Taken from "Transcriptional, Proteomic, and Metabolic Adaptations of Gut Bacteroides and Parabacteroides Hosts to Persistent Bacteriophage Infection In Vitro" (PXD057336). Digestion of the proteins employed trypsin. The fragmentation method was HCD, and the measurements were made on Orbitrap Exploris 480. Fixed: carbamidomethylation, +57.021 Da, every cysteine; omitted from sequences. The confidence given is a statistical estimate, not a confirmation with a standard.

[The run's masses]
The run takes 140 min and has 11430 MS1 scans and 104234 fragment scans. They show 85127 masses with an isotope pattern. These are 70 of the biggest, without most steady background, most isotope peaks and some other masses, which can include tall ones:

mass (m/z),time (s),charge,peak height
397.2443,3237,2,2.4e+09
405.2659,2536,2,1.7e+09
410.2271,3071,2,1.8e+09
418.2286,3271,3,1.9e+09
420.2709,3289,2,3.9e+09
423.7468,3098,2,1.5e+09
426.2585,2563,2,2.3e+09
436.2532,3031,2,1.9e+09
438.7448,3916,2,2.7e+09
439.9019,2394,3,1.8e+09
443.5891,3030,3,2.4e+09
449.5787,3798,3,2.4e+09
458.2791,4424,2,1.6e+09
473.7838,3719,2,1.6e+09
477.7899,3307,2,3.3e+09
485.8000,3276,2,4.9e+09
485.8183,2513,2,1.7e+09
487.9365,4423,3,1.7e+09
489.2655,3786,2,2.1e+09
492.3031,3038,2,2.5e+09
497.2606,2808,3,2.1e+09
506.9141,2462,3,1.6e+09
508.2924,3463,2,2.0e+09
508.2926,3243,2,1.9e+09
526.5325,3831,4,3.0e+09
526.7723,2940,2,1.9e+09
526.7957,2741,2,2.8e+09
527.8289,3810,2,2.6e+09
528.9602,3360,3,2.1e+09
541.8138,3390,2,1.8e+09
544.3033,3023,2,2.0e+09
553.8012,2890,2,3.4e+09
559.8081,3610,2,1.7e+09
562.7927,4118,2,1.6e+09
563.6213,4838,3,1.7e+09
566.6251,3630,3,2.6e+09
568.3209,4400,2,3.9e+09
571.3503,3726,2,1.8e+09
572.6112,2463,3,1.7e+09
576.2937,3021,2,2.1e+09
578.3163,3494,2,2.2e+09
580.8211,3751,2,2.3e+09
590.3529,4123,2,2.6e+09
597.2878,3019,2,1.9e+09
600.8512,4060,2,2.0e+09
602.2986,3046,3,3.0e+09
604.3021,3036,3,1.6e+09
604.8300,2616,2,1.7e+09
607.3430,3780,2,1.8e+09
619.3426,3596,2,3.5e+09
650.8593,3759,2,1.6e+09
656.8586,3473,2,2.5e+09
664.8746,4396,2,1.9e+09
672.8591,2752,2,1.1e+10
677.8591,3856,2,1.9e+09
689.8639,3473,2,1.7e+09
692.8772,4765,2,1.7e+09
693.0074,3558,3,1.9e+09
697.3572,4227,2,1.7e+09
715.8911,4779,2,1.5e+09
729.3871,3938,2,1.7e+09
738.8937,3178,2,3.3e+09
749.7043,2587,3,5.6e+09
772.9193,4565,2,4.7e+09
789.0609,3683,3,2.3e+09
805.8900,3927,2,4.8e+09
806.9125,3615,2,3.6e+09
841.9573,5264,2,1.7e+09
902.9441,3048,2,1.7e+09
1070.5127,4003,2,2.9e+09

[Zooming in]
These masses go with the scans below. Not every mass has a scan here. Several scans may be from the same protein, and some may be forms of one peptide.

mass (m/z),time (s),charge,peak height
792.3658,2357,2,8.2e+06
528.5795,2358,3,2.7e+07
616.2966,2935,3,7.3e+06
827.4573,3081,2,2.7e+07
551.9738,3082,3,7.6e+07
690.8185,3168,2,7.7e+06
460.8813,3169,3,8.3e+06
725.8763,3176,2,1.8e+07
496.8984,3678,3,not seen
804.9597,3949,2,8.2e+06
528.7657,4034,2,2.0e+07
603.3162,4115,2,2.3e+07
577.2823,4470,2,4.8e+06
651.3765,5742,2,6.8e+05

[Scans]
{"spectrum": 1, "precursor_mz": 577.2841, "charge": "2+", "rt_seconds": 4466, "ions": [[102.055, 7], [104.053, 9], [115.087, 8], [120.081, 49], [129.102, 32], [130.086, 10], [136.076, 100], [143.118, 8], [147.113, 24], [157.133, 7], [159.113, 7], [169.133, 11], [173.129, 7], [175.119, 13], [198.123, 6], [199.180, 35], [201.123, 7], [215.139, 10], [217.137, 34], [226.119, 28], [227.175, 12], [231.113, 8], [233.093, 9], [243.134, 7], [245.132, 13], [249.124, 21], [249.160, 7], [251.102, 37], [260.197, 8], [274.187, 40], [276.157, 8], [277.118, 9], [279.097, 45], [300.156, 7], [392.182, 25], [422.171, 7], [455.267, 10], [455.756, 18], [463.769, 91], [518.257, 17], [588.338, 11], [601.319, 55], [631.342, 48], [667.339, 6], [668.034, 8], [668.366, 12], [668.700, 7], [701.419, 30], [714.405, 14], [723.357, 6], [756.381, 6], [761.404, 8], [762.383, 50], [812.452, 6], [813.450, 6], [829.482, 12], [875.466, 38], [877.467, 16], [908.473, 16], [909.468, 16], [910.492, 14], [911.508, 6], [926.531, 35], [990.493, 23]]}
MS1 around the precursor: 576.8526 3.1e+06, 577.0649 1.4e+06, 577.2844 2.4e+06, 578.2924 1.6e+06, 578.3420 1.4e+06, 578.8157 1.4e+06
Peak assignments: 175.119: y1; 274.187: y2; 518.257: y4; 631.342: y5; 762.383: y6; 875.466: y7; 990.493: y8; 279.097: b2; 392.182: b3; 251.102: a2; 102.055: imm E; 104.053: imm M; 136.076: imm Y
Match: YDLMIEDVR
How sure: 0.99
From: Dipeptidase (pepDA, A0A6N2W284, Bacteroides intestinalis)

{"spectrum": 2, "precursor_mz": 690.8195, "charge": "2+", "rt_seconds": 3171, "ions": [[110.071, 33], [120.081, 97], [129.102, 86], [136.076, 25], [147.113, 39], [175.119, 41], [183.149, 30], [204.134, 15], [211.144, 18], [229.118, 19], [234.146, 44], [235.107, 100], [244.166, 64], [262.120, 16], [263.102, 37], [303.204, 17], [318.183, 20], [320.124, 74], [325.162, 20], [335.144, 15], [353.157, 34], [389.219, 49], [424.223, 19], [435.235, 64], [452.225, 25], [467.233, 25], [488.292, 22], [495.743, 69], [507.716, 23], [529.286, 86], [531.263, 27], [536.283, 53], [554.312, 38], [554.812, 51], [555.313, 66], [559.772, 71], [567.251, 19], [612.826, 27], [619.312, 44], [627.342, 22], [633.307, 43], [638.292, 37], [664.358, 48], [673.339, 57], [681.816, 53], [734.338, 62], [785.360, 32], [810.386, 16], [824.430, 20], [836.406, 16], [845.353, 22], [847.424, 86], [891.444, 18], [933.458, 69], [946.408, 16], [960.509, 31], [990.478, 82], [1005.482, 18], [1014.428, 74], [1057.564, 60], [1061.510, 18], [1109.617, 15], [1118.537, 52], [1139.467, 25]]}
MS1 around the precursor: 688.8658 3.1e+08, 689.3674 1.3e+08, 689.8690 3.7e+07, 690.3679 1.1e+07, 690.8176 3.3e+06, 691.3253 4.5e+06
Peak assignments: 175.119: y1; 435.235: y3; 536.283: y4; 673.339: y5; 836.406: y6; 933.458: y7; 467.233: y7++; 990.478: y8; 495.743: y8++; 1061.510: y9; 531.263: y9++; 1118.537: y10; 559.772: y10++; 633.307: y11++; 263.102: b2; 320.124: b3; 845.353: b8; 946.408: b9; 235.107: a2; 681.816: prec-H2O++; 110.071: imm H; 120.081: imm F; 136.076: imm Y
Match: DFGAGPYHTPYR
How sure: 0.99
From: Dipeptidase (pepDA, A0A6N2W284, Bacteroides intestinalis)
Looks chimeric with: ASGHVDAFNDPLIDNRDSK, charge 3, m/z 691.00; its peaks: 147.113: y1; 234.146: y2; 353.157: b4; 452.225: b5; 567.251: b6; 619.312: y5; 638.292: b7; 734.338: y6; 785.360: b8; 847.424: y7; 960.509: y8; 1014.428: b10; 1057.564: y9

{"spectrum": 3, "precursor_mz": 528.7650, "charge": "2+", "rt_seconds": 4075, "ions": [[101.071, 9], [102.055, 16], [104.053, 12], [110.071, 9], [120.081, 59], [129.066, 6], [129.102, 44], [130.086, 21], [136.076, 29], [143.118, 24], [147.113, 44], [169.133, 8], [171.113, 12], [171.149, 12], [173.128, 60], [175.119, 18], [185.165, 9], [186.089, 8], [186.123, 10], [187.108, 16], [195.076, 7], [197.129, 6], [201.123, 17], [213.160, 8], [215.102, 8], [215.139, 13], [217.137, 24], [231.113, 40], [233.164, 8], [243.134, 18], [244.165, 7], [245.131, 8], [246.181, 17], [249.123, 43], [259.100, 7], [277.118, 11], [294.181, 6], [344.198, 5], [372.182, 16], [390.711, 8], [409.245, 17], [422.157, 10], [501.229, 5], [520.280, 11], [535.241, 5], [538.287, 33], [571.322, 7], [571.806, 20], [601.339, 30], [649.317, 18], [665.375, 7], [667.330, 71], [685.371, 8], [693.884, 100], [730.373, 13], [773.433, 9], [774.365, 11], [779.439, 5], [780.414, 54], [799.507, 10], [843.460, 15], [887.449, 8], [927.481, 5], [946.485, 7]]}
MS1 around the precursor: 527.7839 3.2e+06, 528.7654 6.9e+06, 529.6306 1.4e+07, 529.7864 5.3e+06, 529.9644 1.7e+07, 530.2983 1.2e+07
Peak assignments: 147.113: y1; 246.181: y2; 409.245: y3; 538.287: y4; 667.330: y5; 780.414: y6; 390.711: y6++; 927.481: y7; 277.118: b2; 129.102: y1-H2O; 130.086: y1-NH3; 520.280: y4-H2O; 649.317: y5-H2O; 501.229: b4-H2O; 102.055: a1; 249.123: a2; 422.157: internal EEY; 535.241: internal LEEY; 120.081: imm F; 136.076: imm Y
Match: EFLEEYVK
How sure: 0.99
From: Dipeptidase (pepDA, A0A6N2W284, Bacteroides intestinalis)

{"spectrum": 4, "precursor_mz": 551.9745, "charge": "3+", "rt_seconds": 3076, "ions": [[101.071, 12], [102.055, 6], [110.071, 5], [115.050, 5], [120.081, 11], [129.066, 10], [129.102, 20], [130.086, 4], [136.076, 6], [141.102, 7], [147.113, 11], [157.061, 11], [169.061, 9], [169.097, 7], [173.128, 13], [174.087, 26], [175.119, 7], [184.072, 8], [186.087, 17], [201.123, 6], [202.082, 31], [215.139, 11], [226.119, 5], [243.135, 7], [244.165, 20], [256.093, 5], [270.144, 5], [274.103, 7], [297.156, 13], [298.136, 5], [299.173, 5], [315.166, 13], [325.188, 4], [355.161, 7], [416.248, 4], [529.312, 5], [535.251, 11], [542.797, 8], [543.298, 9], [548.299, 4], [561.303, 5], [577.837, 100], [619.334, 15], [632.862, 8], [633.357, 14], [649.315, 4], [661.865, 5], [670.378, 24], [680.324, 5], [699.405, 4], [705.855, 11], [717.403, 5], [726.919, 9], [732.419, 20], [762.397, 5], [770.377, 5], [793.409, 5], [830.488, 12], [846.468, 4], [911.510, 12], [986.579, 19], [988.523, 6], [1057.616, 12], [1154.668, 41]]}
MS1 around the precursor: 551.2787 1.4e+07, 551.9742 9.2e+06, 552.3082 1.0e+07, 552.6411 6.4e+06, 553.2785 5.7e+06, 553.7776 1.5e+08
Peak assignments: 147.113: y1; 244.165: y2; 561.303: y5; 717.403: y6; 830.488: y7; 986.579: y9; 1057.616: y10; 529.312: y10++; 1154.668: y11; 577.837: y11++; 670.378: y13++; 726.919: y14++; 202.082: b2; 315.166: b3; 129.102: y1-H2O; 130.086: y1-NH3; 633.357: y12-NH3++; 661.865: y13-NH3++; 184.072: b2-H2O; 297.156: b3-H2O; 298.136: b3-NH3; 355.161: b4-NH3; 174.087: a2; 129.066: internal AG; 141.102: internal PA-CO; 169.097: internal PA; 173.128: internal SI-CO; 186.087: internal GQ; 201.123: internal SI; 226.119: internal QP; 299.173: internal IGQ; 325.188: internal PAGV; 101.071: imm Q; 136.076: imm Y
Match: NSIGQPAGVIRPGYPK
How sure: 0.99
From: Dipeptidase (pepDA, A0A6N2W284, Bacteroides intestinalis)

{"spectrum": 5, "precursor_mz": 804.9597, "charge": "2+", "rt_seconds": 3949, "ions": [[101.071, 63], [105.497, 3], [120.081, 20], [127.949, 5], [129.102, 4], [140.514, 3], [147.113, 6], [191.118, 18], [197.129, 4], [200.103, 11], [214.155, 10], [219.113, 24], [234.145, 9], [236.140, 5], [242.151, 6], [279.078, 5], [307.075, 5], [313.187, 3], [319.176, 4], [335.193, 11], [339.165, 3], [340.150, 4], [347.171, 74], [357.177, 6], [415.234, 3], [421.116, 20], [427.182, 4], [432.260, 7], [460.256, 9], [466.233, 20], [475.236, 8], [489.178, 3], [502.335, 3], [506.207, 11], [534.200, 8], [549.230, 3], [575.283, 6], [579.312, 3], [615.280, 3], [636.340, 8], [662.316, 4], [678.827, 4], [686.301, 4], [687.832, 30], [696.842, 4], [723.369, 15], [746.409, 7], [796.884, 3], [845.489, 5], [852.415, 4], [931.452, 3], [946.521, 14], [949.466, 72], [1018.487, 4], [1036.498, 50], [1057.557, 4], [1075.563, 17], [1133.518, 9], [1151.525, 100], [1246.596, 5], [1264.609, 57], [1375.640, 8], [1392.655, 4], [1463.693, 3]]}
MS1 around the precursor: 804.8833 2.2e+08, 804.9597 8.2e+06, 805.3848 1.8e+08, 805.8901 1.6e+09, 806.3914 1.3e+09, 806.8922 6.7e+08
Peak assignments: no assignments
Match: not identified
Some peaks fit a peptide that may have been co-isolated: FAQIDSPESGIMTSK, charge 2, m/z 805.89; its peaks: 147.113: y1; 219.113: b2; 234.145: y2; 335.193: y3; 347.171: b3; 460.256: b4; 466.233: y4; 575.283: b5; 636.340: y6; 662.316: b6; 723.369: y7; 852.415: y8; 949.466: y9; 1036.498: y10; 1151.525: y11; 1264.609: y12

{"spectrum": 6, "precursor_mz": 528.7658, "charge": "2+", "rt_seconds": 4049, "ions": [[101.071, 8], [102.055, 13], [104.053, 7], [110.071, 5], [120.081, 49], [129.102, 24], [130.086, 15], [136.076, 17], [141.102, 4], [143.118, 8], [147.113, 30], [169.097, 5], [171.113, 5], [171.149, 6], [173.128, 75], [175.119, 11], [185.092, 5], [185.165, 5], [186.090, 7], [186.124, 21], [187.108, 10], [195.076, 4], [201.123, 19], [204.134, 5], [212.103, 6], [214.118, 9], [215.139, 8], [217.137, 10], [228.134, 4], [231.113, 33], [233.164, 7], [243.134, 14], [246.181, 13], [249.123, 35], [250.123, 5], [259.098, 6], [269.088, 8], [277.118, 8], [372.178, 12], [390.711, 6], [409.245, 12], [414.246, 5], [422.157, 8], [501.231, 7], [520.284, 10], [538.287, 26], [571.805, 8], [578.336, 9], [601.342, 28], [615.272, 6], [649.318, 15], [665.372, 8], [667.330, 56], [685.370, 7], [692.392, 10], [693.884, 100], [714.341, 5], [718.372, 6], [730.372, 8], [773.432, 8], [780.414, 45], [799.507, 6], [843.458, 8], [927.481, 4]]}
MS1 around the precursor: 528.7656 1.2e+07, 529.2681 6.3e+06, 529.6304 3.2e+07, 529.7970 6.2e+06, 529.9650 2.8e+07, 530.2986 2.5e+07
Same precursor as scan 3 and at about the same time. Shared peaks include that scan's y1, y2, y3, y4, y5, y6, y6++ and y7.
Peak assignments: 147.113: y1; 246.181: y2; 409.245: y3; 538.287: y4; 667.330: y5; 780.414: y6; 390.711: y6++; 927.481: y7; 277.118: b2; 129.102: y1-H2O; 130.086: y1-NH3; 649.318: y5-H2O; 501.231: b4-H2O; 102.055: a1; 249.123: a2; 372.178: internal LEE; 422.157: internal EEY; 120.081: imm F; 136.076: imm Y
Match: EFLEEYVK
How sure: 0.99
From: Dipeptidase (pepDA, A0A6N2W284, Bacteroides intestinalis)

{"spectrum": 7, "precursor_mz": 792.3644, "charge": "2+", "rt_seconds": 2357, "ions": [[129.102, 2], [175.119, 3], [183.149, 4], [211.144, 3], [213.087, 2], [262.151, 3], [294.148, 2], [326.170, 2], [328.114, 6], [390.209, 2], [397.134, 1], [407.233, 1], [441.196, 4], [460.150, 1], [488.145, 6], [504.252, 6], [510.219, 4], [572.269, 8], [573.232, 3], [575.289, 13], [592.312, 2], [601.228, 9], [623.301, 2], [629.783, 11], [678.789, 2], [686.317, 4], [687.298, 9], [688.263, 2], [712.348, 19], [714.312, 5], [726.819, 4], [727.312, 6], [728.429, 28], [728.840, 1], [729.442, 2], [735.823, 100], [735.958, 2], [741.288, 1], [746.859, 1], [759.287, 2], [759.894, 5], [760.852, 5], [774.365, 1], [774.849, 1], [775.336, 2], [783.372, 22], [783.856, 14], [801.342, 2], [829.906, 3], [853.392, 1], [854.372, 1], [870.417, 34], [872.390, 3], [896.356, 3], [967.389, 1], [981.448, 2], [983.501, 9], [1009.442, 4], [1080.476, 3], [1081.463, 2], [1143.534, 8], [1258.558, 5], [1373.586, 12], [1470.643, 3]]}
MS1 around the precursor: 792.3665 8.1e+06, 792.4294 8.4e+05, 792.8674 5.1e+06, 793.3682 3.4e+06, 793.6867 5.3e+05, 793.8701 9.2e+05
Peak assignments: 175.119: y1; 262.151: y2; 390.209: y3; 504.252: y4; 575.289: y5; 712.348: y6; 870.417: y8; 983.501: y9; 1143.534: y10; 572.269: y10++; 1258.558: y11; 629.783: y11++; 1373.586: y12; 687.298: y12++; 1470.643: y13; 735.823: y13++; 211.144: b2; 326.170: b3; 441.196: b4; 601.228: b5; 714.312: b6; 801.342: b7; 1009.442: b9; 1080.476: b10; 853.392: y8-NH3; 678.789: y12-NH3++; 726.819: y13-H2O++; 727.312: y13-NH3++; 854.372: b8-H2O; 183.149: a2; 573.232: a5; 686.317: a6; 981.448: a9; 783.856: prec-NH3++; 213.087: internal PD; 328.114: internal PDD; 488.145: internal PDDC; 688.263: internal PDDCIS
Match: IPDDCISAHANQSR
How sure: 0.99
From: Dipeptidase (pepDA, A0A6N2W284, Bacteroides intestinalis)

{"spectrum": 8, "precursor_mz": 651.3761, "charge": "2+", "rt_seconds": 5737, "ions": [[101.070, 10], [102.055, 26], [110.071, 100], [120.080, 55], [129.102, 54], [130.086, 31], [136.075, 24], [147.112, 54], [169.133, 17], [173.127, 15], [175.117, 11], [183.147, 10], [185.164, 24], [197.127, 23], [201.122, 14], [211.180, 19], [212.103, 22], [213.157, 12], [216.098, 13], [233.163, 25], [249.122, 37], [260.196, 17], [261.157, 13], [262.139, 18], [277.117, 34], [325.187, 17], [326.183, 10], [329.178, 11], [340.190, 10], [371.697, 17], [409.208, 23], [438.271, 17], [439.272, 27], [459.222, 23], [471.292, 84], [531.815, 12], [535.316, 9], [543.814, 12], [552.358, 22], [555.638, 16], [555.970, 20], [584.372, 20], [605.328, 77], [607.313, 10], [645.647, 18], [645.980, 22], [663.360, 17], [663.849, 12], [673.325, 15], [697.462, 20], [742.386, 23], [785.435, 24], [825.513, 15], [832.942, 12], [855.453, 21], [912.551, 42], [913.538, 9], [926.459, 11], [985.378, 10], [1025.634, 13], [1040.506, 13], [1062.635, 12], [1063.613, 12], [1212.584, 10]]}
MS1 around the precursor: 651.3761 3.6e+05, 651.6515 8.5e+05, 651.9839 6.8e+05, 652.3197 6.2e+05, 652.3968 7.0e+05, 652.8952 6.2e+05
Peak assignments: 147.112: y1; 260.196: y2; 471.292: y4; 584.372: y5; 697.462: y6; 825.513: y7; 912.551: y8; 1025.634: y9; 277.117: b2; 129.102: y1-H2O; 130.086: y1-NH3; 459.222: b4-H2O; 102.055: a1; 249.122: a2; 325.187: internal IPN; 438.271: internal IIPN; 101.070: imm Q; 120.080: imm F
Match: EFLSQIIPNIK
How sure: 0.99
From: Arginine repressor (argR, A0A3E4IMF2, Bacteroides intestinalis)

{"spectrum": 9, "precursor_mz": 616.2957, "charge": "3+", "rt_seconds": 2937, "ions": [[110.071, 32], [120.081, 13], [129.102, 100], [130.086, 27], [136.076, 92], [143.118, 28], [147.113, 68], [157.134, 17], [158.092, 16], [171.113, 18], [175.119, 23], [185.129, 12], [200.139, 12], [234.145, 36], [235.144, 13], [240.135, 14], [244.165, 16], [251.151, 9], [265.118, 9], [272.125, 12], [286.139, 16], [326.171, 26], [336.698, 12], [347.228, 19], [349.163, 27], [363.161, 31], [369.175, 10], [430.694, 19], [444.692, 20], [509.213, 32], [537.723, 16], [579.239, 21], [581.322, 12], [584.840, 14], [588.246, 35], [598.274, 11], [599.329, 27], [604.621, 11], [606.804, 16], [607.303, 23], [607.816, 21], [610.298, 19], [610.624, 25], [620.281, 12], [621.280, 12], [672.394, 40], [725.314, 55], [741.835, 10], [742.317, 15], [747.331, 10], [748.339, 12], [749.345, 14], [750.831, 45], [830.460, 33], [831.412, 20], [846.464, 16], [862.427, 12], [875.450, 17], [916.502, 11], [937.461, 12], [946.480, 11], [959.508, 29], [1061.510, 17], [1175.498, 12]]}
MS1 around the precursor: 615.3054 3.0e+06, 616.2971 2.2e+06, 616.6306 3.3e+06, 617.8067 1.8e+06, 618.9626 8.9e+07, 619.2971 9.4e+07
Peak assignments: 147.113: y1; 234.145: y2; 347.228: y3; 672.394: y6; 336.698: y6++; 830.460: y8; 959.508: y9; 725.314: b6; 363.161: b6++; 444.692: b7++; 509.213: b8++; 537.723: b9++; 1175.498: b10; 750.831: b13++; 129.102: y1-H2O; 130.086: y1-NH3; 579.239: b10-H2O++; 742.317: b13-NH3++; 158.092: a2; 610.298: prec-H2O+++; 610.624: prec-NH3+++; 326.171: internal PLD; 110.071: imm H; 136.076: imm Y
Match: NAMRDHYEGTPLDISK
How sure: 0.99
From: Dipeptidase (pepDA, A0A6N2W284, Bacteroides intestinalis)

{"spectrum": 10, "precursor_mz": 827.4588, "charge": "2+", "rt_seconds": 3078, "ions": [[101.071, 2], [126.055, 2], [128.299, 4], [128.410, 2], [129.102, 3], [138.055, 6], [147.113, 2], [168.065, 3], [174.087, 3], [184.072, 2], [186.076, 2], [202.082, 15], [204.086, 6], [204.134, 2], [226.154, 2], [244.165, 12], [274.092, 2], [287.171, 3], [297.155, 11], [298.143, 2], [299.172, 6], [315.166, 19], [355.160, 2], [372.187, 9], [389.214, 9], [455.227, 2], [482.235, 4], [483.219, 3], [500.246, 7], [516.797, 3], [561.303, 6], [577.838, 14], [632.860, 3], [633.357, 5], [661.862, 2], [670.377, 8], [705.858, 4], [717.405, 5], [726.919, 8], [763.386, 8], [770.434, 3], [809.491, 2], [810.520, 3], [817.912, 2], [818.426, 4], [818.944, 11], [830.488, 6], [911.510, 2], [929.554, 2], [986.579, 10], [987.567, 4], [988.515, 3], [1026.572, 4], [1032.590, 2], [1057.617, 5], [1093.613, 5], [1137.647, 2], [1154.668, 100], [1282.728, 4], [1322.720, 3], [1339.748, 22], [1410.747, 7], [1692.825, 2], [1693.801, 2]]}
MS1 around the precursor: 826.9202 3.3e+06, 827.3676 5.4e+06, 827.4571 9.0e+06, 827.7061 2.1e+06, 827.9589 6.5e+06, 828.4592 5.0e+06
The same neutral mass as scan 4, in a different charge state and at about the same time. The peaks in common include scan 4's y6, y7, y9, y10, y11, y11++, y13++ and y14++.
Peak assignments: 147.113: y1; 244.165: y2; 561.303: y5; 717.405: y6; 830.488: y7; 929.554: y8; 986.579: y9; 1057.617: y10; 1154.668: y11; 577.838: y11++; 1282.728: y12; 1339.748: y13; 670.377: y13++; 726.919: y14++; 770.434: y15++; 202.082: b2; 315.166: b3; 372.187: b4; 500.246: b5; 1093.613: b11; 1410.747: b14; 129.102: y1-H2O; 226.154: y2-H2O; 1137.647: y11-NH3; 633.357: y12-NH3++; 1322.720: y13-NH3; 661.862: y13-NH3++; 184.072: b2-H2O; 297.155: b3-H2O; 298.143: b3-NH3; 355.160: b4-NH3; 482.235: b5-H2O; 483.219: b5-NH3; 174.087: a2; 287.171: a3; 818.944: prec-NH3++; 299.172: internal IGQ; 101.071: imm Q
Match: NSIGQPAGVIRPGYPK
How sure: 0.99
From: Dipeptidase (pepDA, A0A6N2W284, Bacteroides intestinalis)

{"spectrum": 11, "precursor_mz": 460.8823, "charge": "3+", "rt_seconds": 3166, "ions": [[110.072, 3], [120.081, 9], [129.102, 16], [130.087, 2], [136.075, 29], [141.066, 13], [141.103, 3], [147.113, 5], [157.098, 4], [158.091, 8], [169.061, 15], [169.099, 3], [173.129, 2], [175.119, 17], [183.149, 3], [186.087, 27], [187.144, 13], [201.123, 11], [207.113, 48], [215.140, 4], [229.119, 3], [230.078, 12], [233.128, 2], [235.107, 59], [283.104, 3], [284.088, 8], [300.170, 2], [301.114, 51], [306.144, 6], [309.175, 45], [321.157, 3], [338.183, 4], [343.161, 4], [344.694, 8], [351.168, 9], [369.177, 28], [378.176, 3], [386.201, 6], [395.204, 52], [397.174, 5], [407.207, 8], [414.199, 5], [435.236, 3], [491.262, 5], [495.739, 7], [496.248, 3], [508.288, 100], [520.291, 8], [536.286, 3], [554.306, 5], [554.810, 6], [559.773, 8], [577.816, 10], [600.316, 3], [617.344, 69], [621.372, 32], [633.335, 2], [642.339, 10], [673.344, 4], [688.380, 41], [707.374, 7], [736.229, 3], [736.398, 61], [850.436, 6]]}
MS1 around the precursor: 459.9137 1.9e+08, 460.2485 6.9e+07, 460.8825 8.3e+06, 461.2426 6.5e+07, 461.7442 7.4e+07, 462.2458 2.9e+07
Same neutral mass as scan 2, at another charge and at about the same time. Recurring here: that scan's y1, y3, y4, y5, y8++ and y10++.
Peak assignments: 175.119: y1; 338.183: y2; 435.236: y3; 536.286: y4; 673.344: y5; 495.739: y8++; 559.773: y10++; 158.091: y1-NH3; 321.157: y2-NH3; 235.107: a2; 110.072: imm H; 120.081: imm F; 136.075: imm Y
Match: DFGAGPYHTPYR
How sure: 0.99
From: Dipeptidase (pepDA, A0A6N2W284, Bacteroides intestinalis)
Looks chimeric with: ANDILGYR, charge 2, m/z 461.24; its peaks: 186.087: b2; 301.114: b3; 395.204: y3; 414.199: b4; 508.288: y4; 621.372: y5; 736.398: y6

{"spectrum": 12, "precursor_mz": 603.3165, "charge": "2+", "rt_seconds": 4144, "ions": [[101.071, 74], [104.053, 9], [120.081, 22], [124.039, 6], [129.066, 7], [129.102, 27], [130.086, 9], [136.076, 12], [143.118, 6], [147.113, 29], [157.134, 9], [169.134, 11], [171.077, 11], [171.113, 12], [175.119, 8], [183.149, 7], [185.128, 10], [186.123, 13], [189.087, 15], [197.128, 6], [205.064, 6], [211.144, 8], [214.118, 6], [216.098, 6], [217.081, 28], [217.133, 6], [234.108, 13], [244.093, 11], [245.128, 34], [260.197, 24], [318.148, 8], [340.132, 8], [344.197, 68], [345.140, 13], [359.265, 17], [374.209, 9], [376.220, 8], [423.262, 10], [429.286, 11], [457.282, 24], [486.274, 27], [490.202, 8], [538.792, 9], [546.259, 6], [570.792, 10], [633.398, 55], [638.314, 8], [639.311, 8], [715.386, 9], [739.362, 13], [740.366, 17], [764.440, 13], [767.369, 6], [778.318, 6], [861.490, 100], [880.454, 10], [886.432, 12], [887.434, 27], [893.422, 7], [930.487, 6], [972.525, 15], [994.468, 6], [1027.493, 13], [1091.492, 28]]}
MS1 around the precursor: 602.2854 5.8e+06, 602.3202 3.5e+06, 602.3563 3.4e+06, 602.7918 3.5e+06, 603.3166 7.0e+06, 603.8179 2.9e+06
Peak assignments: 147.113: y1; 260.197: y2; 423.262: y3; 633.398: y5; 764.440: y6; 861.490: y7; 217.081: b2; 345.140: b3; 129.102: y1-H2O; 130.086: y1-NH3; 374.209: y6-NH3++; 972.525: y8-NH3; 189.087: a2; 715.386: internal PMPLYL; 101.071: imm Q; 104.053: imm M; 136.076: imm Y
Match: TDQPMPLYLK
How sure: 0.99
From: Dipeptidase (pepDA, A0A6N2W284, Bacteroides intestinalis)
Looks chimeric with: IGM[Oxidation]FTFDTQK, charge 2, m/z 602.29; its peaks: 171.113: b2; 318.148: b3; 376.220: y3; 638.314: y5; 739.362: y6; 886.432: y7

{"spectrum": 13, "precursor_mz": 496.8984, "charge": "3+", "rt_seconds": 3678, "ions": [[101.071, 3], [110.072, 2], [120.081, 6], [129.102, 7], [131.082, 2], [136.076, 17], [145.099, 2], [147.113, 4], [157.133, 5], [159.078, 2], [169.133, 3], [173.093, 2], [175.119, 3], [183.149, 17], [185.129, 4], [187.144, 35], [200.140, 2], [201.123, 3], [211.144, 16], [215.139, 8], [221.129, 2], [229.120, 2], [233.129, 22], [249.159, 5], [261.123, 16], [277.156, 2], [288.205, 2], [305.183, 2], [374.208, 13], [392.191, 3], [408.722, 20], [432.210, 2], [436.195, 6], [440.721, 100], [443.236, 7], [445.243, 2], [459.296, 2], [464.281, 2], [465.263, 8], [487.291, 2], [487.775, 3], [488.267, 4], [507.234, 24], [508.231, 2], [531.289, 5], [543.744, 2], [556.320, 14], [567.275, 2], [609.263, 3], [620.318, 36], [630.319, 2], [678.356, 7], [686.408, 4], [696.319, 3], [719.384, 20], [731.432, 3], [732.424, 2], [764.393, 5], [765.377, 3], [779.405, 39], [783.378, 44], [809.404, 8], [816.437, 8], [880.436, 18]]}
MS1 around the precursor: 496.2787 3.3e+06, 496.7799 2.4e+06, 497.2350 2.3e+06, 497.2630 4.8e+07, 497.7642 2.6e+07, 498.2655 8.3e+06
Peak assignments: 147.113: y1; 305.183: y3; 543.744: y9++; 609.263: y10++; 159.078: b2; 129.102: y1-H2O; 131.082: a2; 110.072: imm H
Match: GTLMDVHEWDTGK
How sure: 0.90
From: Dipeptidase (pepDA, A0A6N2W284, Bacteroides intestinalis)
Looks chimeric with: LPYLANM[Oxidation]R, charge 2, m/z 497.26; its peaks: 175.119: y1; 211.144: b2; 374.208: b3; 436.195: y3; 487.291: b4; 507.234: y4; 620.318: y5; 783.378: y6; 880.436: y7

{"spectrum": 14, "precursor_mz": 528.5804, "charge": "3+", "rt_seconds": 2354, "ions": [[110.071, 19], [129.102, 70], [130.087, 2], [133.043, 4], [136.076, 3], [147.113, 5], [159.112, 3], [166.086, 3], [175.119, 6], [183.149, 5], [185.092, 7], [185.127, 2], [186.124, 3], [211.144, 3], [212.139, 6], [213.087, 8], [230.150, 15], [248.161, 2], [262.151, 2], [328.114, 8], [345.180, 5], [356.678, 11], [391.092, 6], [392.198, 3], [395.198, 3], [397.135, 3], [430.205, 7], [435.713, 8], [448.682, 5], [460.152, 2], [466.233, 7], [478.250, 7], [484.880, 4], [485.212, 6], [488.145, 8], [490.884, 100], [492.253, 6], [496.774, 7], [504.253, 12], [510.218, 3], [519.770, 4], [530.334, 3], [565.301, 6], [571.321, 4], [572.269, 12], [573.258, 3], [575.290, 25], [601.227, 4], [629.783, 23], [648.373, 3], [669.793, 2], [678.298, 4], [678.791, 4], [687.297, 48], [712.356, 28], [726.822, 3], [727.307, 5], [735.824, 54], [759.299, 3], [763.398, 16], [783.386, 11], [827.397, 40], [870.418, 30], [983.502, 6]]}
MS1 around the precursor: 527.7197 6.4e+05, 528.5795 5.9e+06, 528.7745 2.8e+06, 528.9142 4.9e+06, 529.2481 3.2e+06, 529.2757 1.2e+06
Same neutral mass as scan 7, in a different charge state and at about the same time. The peaks in common include that scan's y5, y6, y8, y9, y10++, y11++, y12++ and y13++.
Peak assignments: 175.119: y1; 262.151: y2; 504.253: y4; 575.290: y5; 712.356: y6; 356.678: y6++; 783.386: y7; 392.198: y7++; 870.418: y8; 435.713: y8++; 983.502: y9; 492.253: y9++; 572.269: y10++; 629.783: y11++; 687.297: y12++; 735.824: y13++; 490.884: y13+++; 211.144: b2; 601.227: b5; 678.298: y12-H2O++; 726.822: y13-H2O++; 727.307: y13-NH3++; 183.149: a2; 185.092: internal PD-CO; 213.087: internal PD; 328.114: internal PDD; 391.092: internal DDC; 488.145: internal PDDC; 110.071: imm H; 133.043: imm C(cam)
Match: IPDDCISAHANQSR
How sure: 0.99
From: Dipeptidase (pepDA, A0A6N2W284, Bacteroides intestinalis)
Looks chimeric with: TKDFVAM[Oxidation]TK, charge 2, m/z 528.77; its peaks: 147.113: y1; 230.150: b2; 248.161: y2; 395.198: y3; 466.233: y4; 565.301: y5; 827.397: y7

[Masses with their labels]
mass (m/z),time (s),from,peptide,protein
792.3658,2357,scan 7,IPDDCISAHANQSR,pepDA
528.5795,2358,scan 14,IPDDCISAHANQSR,pepDA
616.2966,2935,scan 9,NAMRDHYEGTPLDISK,pepDA
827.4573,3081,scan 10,NSIGQPAGVIRPGYPK,pepDA
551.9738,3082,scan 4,NSIGQPAGVIRPGYPK,pepDA
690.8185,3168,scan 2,DFGAGPYHTPYR,pepDA
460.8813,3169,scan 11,DFGAGPYHTPYR,pepDA
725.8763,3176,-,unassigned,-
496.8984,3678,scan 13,GTLMDVHEWDTGK,pepDA
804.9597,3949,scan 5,unassigned,-
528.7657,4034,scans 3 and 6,EFLEEYVK,pepDA
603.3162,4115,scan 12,TDQPMPLYLK,pepDA
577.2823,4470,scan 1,YDLMIEDVR,pepDA
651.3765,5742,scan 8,EFLSQIIPNIK,argR

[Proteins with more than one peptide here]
- Scans 1, 2, 3, 4, 6, 7, 9, 10, 11, 12, 13 and 14: 8 peptides of Dipeptidase (pepDA, A0A6N2W284, Bacteroides intestinalis). These scans cover residues 64-76, 188-201, 279-288, 300-327, 428-436 and 514-537 of its 547 residues.